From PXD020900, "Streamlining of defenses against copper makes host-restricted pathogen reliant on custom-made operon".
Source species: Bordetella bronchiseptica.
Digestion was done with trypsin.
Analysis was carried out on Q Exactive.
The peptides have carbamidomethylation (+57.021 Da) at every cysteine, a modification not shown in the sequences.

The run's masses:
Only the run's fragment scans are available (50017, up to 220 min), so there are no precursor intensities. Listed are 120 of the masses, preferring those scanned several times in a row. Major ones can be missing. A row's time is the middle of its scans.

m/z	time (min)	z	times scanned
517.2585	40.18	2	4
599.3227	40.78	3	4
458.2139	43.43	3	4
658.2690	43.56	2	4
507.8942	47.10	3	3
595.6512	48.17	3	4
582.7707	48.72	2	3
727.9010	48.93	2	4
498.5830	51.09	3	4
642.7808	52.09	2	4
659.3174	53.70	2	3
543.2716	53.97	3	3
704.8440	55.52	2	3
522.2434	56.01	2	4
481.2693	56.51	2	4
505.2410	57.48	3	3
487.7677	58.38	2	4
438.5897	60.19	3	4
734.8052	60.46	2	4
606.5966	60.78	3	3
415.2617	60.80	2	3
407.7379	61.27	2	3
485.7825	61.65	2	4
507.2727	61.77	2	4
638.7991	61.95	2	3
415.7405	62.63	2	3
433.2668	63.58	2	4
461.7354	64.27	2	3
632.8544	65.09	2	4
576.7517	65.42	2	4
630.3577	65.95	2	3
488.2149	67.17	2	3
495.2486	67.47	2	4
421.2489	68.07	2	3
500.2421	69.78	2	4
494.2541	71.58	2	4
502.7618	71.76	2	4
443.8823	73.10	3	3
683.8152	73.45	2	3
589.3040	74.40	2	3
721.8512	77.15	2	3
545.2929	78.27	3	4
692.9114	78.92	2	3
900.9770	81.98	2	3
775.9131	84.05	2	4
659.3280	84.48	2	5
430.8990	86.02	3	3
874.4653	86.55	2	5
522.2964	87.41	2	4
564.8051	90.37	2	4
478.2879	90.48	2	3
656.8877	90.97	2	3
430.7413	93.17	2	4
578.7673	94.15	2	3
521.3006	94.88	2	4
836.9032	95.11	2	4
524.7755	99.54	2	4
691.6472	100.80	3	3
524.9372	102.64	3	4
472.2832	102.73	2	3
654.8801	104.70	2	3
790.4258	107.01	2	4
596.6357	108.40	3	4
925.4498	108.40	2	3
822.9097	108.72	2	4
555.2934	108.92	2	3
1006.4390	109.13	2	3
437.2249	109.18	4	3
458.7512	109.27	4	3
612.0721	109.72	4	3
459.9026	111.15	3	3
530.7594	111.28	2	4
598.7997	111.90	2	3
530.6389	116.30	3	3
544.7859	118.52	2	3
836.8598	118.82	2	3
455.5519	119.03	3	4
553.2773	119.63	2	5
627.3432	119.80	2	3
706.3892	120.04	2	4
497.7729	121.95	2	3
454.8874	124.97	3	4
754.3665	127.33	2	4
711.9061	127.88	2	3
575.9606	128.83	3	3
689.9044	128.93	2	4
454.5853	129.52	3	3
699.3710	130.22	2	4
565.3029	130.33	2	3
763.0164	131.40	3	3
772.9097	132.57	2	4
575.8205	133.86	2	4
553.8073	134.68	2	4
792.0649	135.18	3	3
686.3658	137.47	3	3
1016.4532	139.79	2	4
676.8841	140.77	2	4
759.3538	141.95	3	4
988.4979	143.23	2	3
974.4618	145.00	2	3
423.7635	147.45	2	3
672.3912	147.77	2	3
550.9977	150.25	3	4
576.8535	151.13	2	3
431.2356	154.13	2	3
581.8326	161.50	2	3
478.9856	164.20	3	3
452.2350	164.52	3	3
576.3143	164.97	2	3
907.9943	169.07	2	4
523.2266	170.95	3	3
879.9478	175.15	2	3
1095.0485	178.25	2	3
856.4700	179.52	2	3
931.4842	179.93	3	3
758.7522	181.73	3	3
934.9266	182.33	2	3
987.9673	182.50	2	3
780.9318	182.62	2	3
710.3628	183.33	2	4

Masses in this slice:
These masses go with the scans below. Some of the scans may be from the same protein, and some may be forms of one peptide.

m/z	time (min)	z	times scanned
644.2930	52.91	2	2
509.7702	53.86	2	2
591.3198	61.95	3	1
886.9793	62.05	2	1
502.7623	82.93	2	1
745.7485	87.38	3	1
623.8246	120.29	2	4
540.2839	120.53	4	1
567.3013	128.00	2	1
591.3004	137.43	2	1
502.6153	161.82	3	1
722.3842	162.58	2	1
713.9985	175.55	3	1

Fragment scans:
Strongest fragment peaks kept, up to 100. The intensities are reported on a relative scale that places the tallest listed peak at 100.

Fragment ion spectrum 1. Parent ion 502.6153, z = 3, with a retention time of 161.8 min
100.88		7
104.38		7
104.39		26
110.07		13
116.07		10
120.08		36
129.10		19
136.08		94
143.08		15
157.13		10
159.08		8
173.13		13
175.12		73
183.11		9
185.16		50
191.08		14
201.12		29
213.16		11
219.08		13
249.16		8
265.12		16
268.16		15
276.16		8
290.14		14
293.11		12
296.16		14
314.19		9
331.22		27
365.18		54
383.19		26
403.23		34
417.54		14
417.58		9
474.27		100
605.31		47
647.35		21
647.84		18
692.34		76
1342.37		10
Sequence: VLYETVLELDRR (confidence 0.55)
Source protein: N-carbamoyl-L-amino-acid hydrolase (L490_2236, A0ABR4RG51), if the peptide is right
Identified fragments:
mz,ion
136.08,Y immonium
175.12,y1+
185.16,a2+
213.16,b2+
314.19,y2-NH3+
331.22,y2+
647.35,y10++
Probably mixed in: QAISMAIDR (2+, m/z 502.76): y2+ 290.14, y3+ 403.23, y4+ 474.27, y5+ 605.31, y6+ 692.34

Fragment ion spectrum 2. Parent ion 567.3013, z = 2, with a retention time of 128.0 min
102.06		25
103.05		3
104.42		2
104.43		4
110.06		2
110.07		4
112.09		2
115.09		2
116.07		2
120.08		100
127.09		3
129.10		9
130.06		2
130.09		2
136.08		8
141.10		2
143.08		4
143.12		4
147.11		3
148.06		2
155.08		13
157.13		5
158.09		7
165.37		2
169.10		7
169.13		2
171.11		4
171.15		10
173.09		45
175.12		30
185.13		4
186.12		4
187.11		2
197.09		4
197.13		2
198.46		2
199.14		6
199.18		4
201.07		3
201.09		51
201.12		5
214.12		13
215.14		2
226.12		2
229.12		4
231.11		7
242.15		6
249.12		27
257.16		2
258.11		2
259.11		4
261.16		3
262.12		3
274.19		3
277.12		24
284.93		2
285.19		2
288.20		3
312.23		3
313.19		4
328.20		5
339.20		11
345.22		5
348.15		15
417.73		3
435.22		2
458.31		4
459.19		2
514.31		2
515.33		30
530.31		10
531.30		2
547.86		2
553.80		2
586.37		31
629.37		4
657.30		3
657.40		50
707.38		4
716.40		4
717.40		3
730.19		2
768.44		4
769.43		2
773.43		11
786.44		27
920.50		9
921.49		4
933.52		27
Sequence: AEFEAAGLAVR (confidence 0.99)
Source protein: N-carbamoyl-L-amino-acid hydrolase (L490_2236, A0ABR4RG51)
Identified fragments:
mz,ion
102.06,E immonium
112.09,R-NH3 immonium
115.09,AA-CO internal
120.08,F immonium
143.08,AA internal
143.12,GL-CO internal
157.13,LA-CO internal
158.09,y1-NH3+
171.11,GL internal
173.09,a2+
175.12,y1+
185.13,LA internal
201.09,b2+
242.15,AGL internal
249.12,EF-CO internal
257.16,y2-NH3+
259.11,EF-H2O internal
274.19,y2+
277.12,EF internal
313.19,AAGL internal
328.20,y3-NH3+
345.22,y3+
348.15,b3+
458.31,y4+
459.19,b4-H2O+
515.33,y5+
586.37,y6+
657.40,y7+
768.44,y8-H2O+
786.44,y8+
933.52,y9+

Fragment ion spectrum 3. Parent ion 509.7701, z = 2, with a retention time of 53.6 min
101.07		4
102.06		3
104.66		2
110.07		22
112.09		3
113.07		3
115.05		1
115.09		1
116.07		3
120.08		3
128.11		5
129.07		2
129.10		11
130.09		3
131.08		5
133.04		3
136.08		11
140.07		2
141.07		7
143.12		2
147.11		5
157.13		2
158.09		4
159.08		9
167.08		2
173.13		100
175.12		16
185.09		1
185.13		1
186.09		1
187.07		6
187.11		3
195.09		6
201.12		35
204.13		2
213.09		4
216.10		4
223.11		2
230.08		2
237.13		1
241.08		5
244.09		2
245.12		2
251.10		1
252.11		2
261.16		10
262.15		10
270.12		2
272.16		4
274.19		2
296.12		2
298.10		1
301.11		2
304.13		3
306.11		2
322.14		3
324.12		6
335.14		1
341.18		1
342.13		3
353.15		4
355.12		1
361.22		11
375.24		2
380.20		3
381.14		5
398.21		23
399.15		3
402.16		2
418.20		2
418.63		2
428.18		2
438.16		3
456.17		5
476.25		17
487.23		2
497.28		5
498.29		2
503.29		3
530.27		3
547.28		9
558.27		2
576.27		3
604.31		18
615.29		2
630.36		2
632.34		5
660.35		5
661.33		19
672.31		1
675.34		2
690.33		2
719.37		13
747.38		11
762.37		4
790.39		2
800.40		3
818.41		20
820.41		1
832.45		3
Sequence: LSAAM(+15.99)APVSR (confidence 0.98)
Source protein: N-carbamoyl-L-amino-acid hydrolase (L490_2236, A0ABR4RG51)
Identified fragments:
mz,ion
112.09,R-NH3 immonium
158.09,y1-NH3+
173.13,a2+
175.12,y1+
201.12,b2+
245.12,y2-NH3+
262.15,y2+
272.16,b3+
361.22,y3+
747.38,y7+
800.40,y8-H2O+
818.41,y8+

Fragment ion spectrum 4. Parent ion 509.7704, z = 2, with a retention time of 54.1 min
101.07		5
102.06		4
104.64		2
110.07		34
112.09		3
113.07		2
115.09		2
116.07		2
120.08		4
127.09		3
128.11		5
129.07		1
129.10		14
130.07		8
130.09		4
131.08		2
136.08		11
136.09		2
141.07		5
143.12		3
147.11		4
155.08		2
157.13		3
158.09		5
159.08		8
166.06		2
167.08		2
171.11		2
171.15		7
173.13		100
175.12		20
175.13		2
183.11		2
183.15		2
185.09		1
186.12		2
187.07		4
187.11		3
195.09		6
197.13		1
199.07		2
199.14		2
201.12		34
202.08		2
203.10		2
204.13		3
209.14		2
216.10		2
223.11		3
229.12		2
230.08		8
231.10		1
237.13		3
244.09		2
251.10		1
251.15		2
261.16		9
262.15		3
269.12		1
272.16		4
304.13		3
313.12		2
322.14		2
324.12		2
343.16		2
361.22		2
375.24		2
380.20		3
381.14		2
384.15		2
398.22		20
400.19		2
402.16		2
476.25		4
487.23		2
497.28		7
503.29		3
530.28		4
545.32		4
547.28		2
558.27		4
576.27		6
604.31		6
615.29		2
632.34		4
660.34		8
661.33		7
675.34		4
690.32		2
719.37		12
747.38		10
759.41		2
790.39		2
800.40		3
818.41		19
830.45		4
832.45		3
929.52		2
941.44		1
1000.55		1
The same precursor as scan 3. Recurring here: that scan's b2+, b3+, y1+, y2+, y3+, y7+ and y8+.
Sequence: LSAAM(+15.99)APVSR (confidence 0.98)
Source protein: N-carbamoyl-L-amino-acid hydrolase (L490_2236, A0ABR4RG51)
Identified fragments:
mz,ion
112.09,R-NH3 immonium
158.09,y1-NH3+
173.13,a2+
175.12,y1+
183.11,b2-H2O+
201.12,b2+
262.15,y2+
272.16,b3+
361.22,y3+
747.38,y7+
800.40,y8-H2O+
818.41,y8+

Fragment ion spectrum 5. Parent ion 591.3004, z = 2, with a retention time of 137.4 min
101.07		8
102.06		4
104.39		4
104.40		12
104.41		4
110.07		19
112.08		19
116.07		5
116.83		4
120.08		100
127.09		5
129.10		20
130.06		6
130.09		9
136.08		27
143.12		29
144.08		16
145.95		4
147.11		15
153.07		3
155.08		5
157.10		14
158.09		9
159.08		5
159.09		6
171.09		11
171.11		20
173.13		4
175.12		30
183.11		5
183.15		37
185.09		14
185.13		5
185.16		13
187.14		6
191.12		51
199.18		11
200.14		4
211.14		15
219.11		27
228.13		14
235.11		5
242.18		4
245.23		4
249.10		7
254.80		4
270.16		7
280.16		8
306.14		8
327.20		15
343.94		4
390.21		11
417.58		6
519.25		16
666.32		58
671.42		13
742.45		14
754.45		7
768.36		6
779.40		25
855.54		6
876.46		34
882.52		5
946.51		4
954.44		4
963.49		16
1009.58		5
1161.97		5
Sequence: AFSPLFEQSR (confidence 0.99)
Source protein: N-carbamoyl-L-amino-acid hydrolase (L490_2236, A0ABR4RG51)
Identified fragments:
mz,ion
101.07,Q immonium
102.06,E immonium
120.08,F immonium
157.10,SP-CO internal
158.09,y1-NH3+
175.12,y1+
183.15,PL-CO internal
185.09,SP internal
191.12,a2+
211.14,PL internal
219.11,b2+
235.11,FS internal
306.14,b3+
390.21,y3+
519.25,y4+
666.32,y5+
779.40,y6+
876.46,y7+
963.49,y8+

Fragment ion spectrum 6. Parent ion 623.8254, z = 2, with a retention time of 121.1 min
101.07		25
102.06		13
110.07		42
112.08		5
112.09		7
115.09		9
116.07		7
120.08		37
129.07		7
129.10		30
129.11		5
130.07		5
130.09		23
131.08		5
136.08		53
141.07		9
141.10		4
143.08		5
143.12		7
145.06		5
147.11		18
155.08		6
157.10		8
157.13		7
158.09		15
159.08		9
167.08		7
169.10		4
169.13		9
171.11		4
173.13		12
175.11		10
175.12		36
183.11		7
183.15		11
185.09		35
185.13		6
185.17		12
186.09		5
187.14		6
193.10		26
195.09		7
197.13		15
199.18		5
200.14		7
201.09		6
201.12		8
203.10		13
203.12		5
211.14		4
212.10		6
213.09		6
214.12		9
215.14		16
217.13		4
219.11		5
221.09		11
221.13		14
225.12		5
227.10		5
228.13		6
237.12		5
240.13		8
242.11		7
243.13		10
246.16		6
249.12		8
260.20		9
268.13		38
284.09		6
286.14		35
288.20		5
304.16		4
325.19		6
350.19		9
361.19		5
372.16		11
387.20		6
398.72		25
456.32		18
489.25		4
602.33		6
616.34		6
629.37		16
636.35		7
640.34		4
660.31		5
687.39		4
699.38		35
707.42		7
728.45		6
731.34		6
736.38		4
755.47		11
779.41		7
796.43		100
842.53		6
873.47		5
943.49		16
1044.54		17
Sequence: TTTFPPLNAER (confidence 0.99)
Source protein: N-carbamoyl-L-amino-acid hydrolase (L490_2236, A0ABR4RG51)
Identified fragments:
mz,ion
102.06,E immonium
112.09,R-NH3 immonium
120.08,F immonium
158.09,y1-NH3+
175.11,a2+
175.12,y1+
185.09,b2-H2O+
203.10,b2+
286.14,b3-H2O+
304.16,b3+
325.19,PLN internal
350.19,y6++
398.72,y7++
489.25,y4+
602.33,y5+
699.38,y6+
779.41,y7-NH3+
796.43,y7+
943.49,b9+
1044.54,y9+

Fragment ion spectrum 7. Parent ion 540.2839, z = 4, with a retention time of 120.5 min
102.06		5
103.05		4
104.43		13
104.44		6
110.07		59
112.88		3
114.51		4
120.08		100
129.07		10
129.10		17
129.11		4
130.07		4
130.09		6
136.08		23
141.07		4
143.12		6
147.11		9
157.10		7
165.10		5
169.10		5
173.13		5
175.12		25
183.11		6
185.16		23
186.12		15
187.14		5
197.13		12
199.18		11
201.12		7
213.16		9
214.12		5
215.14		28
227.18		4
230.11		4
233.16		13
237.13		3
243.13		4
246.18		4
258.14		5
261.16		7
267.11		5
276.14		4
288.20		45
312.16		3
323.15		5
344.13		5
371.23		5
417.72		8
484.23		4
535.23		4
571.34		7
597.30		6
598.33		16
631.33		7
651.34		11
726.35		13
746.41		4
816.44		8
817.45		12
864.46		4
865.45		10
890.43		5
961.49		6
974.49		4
Sequence: VLITVHGQPDHAGTTPMDIR (confidence 0.60)
Source protein: N-carbamoyl-L-amino-acid hydrolase (L490_2236, A0ABR4RG51), if the peptide is right
Identified fragments:
mz,ion
110.07,H immonium
175.12,y1+
185.16,a2+
213.16,b2+
230.11,AGT internal
288.20,y2+
323.15,HGQ internal
344.13,PMD internal
631.33,y5+
890.43,y8+
961.49,y9+

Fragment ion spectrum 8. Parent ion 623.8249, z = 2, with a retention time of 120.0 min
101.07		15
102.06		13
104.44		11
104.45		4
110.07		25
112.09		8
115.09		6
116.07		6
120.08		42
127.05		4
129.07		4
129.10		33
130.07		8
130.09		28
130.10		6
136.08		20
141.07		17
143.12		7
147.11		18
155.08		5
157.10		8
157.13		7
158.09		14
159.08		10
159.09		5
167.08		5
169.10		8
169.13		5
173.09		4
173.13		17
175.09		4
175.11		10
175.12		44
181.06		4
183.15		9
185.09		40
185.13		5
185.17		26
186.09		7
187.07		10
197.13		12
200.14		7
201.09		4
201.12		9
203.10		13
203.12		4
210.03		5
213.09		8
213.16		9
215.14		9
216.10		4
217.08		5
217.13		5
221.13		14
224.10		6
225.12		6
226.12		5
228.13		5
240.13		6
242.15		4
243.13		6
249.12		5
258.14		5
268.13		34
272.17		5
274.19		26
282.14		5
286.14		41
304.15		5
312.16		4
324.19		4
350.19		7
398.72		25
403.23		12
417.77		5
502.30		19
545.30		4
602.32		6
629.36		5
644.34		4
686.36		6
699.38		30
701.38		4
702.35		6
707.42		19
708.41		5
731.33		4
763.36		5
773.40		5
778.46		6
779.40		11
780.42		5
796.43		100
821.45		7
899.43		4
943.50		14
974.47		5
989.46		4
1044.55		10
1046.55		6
The same precursor as scan 6. Shared peaks include scan 6's b9+, y1+, y5+, y6+, y6++, y7+, y7++ and y9+.
Sequence: TTTFPPLNAER (confidence 0.99)
Source protein: N-carbamoyl-L-amino-acid hydrolase (L490_2236, A0ABR4RG51)
Identified fragments:
mz,ion
102.06,E immonium
112.09,R-NH3 immonium
120.08,F immonium
158.09,y1-NH3+
175.11,a2+
175.12,y1+
185.09,b2-H2O+
203.10,b2+
286.14,b3-H2O+
304.15,b3+
350.19,y6++
398.72,y7++
602.32,y5+
699.38,y6+
779.40,y7-NH3+
796.43,y7+
943.50,b9+
1044.55,y9+

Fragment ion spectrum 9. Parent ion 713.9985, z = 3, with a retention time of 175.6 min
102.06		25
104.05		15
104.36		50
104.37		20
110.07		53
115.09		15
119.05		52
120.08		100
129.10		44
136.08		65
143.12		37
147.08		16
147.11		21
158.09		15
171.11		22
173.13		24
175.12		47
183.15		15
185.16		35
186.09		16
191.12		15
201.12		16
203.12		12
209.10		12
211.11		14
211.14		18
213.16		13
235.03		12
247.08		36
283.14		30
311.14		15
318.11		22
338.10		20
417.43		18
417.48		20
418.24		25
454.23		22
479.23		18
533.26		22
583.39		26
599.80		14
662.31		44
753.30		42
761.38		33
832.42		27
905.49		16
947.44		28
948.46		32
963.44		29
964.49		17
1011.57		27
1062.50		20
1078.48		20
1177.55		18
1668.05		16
Sequence: AHPTDCAPLVMDAVEDAATR (confidence 0.99)
Source protein: N-carbamoyl-L-amino-acid hydrolase (L490_2236, A0ABR4RG51)
Identified fragments:
mz,ion
102.06,E immonium
104.05,M immonium
110.07,H immonium
158.09,y1-NH3+
175.12,y1+
209.10,b2+
318.11,MDA internal
418.24,y4+
533.26,y5+
662.31,y6+
753.30,b7+
761.38,y7+
832.42,y8+
947.44,y9+
963.44,b9+
1062.50,b10+
1078.48,y10+
1177.55,y11+

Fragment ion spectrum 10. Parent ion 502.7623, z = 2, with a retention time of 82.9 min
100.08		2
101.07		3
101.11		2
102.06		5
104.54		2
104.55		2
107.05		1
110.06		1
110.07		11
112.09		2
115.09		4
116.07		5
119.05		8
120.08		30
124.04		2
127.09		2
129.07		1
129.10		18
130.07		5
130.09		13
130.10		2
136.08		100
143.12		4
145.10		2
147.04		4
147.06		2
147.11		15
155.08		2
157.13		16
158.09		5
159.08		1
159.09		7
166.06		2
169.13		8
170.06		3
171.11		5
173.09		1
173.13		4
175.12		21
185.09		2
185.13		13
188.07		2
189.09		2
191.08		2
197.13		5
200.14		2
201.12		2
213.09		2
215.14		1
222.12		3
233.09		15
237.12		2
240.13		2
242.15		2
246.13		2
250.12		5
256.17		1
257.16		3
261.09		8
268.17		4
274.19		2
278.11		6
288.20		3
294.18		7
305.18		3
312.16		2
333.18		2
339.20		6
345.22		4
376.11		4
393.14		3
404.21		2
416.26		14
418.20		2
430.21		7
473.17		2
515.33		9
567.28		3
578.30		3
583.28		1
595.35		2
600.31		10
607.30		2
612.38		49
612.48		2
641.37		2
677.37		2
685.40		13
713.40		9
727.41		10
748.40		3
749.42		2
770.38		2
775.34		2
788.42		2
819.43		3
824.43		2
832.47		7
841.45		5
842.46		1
Sequence: YNDPVAAVR (confidence 0.99)
Source protein: NADH-quinone oxidoreductase subunit J (L490_3613, A0ABR4RLY5)
Identified fragments:
mz,ion
112.09,R-NH3 immonium
136.08,Y immonium
143.12,VA-CO internal
158.09,y1-NH3+
169.13,PV-CO internal
171.11,VA internal
175.12,y1+
185.09,DP-CO internal
197.13,PV internal
213.09,DP internal
242.15,VAA internal
250.12,a2+
257.16,y2-NH3+
261.09,b2-NH3+
268.17,PVA internal
274.19,y2+
278.11,b2+
312.16,DPV internal
339.20,PVAA internal
345.22,y3+
376.11,b3-NH3+
393.14,b3+
416.26,y4+
473.17,b4-NH3+
515.33,y5+
595.35,y6-NH3+
612.38,y6+
727.41,y7+
824.43,y8-NH3+
841.45,y8+

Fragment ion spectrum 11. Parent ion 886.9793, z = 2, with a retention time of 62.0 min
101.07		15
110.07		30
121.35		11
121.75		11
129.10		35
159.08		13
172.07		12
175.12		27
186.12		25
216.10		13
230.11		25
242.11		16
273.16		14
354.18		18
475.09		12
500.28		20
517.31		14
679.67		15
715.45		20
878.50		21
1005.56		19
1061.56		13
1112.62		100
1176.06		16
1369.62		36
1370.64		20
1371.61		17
Sequence: ASTQSGKPHYVVATIGR at M+1 (confidence 0.90)
Source protein: N-carbamoyl-L-amino-acid hydrolase (L490_2236, A0ABR4RG51)
Identified fragments:
mz,ion
101.07,Q immonium
110.07,H immonium
159.08,b2+
175.12,y1+
186.12,GK internal
216.10,QS internal
230.11,TQ internal
242.11,b3-H2O+
273.16,SGK internal
500.28,y5-NH3+
517.31,y5+
715.45,y7+
878.50,y8+
1112.62,y10+

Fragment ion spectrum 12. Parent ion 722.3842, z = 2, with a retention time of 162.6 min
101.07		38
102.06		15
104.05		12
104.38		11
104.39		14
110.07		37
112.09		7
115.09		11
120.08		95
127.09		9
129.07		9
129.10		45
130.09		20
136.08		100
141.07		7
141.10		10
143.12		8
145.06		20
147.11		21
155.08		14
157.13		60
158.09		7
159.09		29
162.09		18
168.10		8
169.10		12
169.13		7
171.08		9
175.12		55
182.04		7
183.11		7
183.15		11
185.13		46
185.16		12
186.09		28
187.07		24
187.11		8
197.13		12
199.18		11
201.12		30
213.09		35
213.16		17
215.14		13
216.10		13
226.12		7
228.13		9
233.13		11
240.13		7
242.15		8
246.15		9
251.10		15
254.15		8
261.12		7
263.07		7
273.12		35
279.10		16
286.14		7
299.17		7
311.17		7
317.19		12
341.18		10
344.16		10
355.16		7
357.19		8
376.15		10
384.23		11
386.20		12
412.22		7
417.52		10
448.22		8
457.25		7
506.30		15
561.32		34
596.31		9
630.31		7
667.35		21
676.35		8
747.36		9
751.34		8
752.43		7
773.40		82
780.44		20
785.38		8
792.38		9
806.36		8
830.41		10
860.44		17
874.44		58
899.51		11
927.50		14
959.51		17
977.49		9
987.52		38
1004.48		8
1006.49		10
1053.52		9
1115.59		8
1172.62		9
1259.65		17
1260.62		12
Sequence: ALSGQLTPDMLAAR (confidence 0.99)
Source protein: N-carbamoyl-L-amino-acid hydrolase (L490_2236, A0ABR4RG51)
Identified fragments:
mz,ion
101.07,Q immonium
104.05,M immonium
112.09,R-NH3 immonium
157.13,a2+
158.09,y1-NH3+
175.12,y1+
185.13,b2+
246.15,y2+
254.15,b3-H2O+
273.12,SGQ internal
299.17,GQL internal
311.17,b4-H2O+
317.19,y3+
386.20,LSGQ internal
457.25,b5+
561.32,y5+
630.31,y12++
676.35,y6+
773.40,y7+
874.44,y8+
987.52,y9+
1115.59,y10+
1172.62,y11+
1259.65,y12+

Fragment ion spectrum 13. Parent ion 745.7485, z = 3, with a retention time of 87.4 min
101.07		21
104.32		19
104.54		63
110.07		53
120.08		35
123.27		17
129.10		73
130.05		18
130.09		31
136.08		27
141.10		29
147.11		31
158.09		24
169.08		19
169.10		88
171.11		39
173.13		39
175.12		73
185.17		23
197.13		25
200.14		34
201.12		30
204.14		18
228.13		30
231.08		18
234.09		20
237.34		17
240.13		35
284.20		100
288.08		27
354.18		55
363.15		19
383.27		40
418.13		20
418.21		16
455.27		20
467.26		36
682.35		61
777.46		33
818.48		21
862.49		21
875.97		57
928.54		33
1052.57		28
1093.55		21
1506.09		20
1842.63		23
Sequence: no peptide assigned

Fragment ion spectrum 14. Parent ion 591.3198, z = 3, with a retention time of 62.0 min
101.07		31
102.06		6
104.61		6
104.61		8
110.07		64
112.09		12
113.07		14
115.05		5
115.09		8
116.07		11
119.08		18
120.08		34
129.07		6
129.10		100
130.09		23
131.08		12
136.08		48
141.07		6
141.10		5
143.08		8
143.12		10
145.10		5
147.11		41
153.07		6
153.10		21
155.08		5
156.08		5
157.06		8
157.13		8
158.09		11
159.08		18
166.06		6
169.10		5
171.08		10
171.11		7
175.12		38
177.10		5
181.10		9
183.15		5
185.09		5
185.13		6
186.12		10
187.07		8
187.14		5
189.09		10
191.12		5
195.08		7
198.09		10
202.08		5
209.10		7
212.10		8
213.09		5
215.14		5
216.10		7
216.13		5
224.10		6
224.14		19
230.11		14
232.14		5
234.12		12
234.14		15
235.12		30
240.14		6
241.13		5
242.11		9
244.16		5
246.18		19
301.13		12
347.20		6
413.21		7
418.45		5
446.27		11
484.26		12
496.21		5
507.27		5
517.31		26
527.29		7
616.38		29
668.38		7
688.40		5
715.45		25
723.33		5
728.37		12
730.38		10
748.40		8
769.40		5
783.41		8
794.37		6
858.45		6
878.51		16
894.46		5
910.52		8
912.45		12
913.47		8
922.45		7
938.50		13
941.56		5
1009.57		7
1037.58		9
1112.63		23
Sequence: ASTQSGKPHYVVATIGR (confidence 0.99)
Source protein: N-carbamoyl-L-amino-acid hydrolase (L490_2236, A0ABR4RG51)
Identified fragments:
mz,ion
101.07,Q immonium
110.07,H immonium
112.09,R-NH3 immonium
131.08,a2+
136.08,Y immonium
141.07,b2-H2O+
158.09,y1-NH3+
159.08,b2+
175.12,y1+
232.14,y2+
242.11,b3-H2O+
446.27,y4+
517.31,y5+
616.38,y6+
715.45,y7+
878.51,y8+
1112.63,y10+

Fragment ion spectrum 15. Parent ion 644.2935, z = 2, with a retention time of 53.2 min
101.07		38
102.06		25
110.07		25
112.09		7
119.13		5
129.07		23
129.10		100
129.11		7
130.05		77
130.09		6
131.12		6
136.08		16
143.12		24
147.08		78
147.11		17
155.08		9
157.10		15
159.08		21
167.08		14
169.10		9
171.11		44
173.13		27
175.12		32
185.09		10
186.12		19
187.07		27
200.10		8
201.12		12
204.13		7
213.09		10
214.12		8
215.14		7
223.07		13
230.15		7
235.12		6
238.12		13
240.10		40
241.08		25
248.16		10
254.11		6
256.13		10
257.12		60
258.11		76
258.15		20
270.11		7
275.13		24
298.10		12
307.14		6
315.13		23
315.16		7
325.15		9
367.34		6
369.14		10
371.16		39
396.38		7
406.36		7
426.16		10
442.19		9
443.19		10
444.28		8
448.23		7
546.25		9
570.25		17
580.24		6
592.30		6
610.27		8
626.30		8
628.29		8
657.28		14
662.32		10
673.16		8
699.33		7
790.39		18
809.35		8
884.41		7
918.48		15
Sequence: VASPSADAQGEQQ (confidence 0.95)
Source protein: NADH-quinone oxidoreductase subunit J (L490_3613, A0ABR4RLY5)
Identified fragments:
mz,ion
101.07,Q immonium
102.06,E immonium
129.07,y1-H2O+
130.05,y1-NH3+
143.12,a2+
147.08,y1+
171.11,b2+
230.15,a3+
238.12,ASP-H2O internal
256.13,ASP internal
257.12,y2-H2O+
258.11,y2-NH3+
258.15,b3+
275.13,y2+
315.13,DAQ internal
371.16,PSAD internal
443.19,y4-H2O+
570.25,PSADAQ internal
628.29,b7+
699.33,b8+
884.41,b10+

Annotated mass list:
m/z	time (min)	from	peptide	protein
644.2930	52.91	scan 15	VASPSADAQGEQQ	NADH-quinone oxidoreductase subunit J (A0ABR4RLY5)
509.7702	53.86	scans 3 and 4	LSAAM(+15.99)APVSR	N-carbamoyl-L-amino-acid hydrolase (A0ABR4RG51)
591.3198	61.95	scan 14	ASTQSGKPHYVVATIGR	N-carbamoyl-L-amino-acid hydrolase (A0ABR4RG51)
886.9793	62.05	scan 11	ASTQSGKPHYVVATIGR at M+1	N-carbamoyl-L-amino-acid hydrolase (A0ABR4RG51)
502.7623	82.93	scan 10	YNDPVAAVR	NADH-quinone oxidoreductase subunit J (A0ABR4RLY5)
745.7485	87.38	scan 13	unassigned	-
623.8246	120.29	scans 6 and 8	TTTFPPLNAER	N-carbamoyl-L-amino-acid hydrolase (A0ABR4RG51)
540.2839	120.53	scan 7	VLITVHGQPDHAGTTPMDIR (uncertain)	N-carbamoyl-L-amino-acid hydrolase (A0ABR4RG51), if the peptide is right
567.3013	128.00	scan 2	AEFEAAGLAVR	N-carbamoyl-L-amino-acid hydrolase (A0ABR4RG51)
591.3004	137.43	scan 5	AFSPLFEQSR	N-carbamoyl-L-amino-acid hydrolase (A0ABR4RG51)
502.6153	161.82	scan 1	VLYETVLELDRR (uncertain)	N-carbamoyl-L-amino-acid hydrolase (A0ABR4RG51), if the peptide is right
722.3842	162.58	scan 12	ALSGQLTPDMLAAR	N-carbamoyl-L-amino-acid hydrolase (A0ABR4RG51)
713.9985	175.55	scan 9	AHPTDCAPLVMDAVEDAATR	N-carbamoyl-L-amino-acid hydrolase (A0ABR4RG51)

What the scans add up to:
- Scans 2, 3, 4, 5, 6, 8, 9, 11, 12 and 14: 7 peptides of N-carbamoyl-L-amino-acid hydrolase (L490_2236, A0ABR4RG51). These scans cover residues 2-12, 34-43, 48-58, 143-156, 257-273 and 322-351 of its 420 residues. Scans 1 and 7 may belong here too.
- Scans 10 and 15: 2 peptides of NADH-quinone oxidoreductase subunit J (L490_3613, A0ABR4RLY5). These scans cover residues 172-180 and 203-215 of its 215 residues.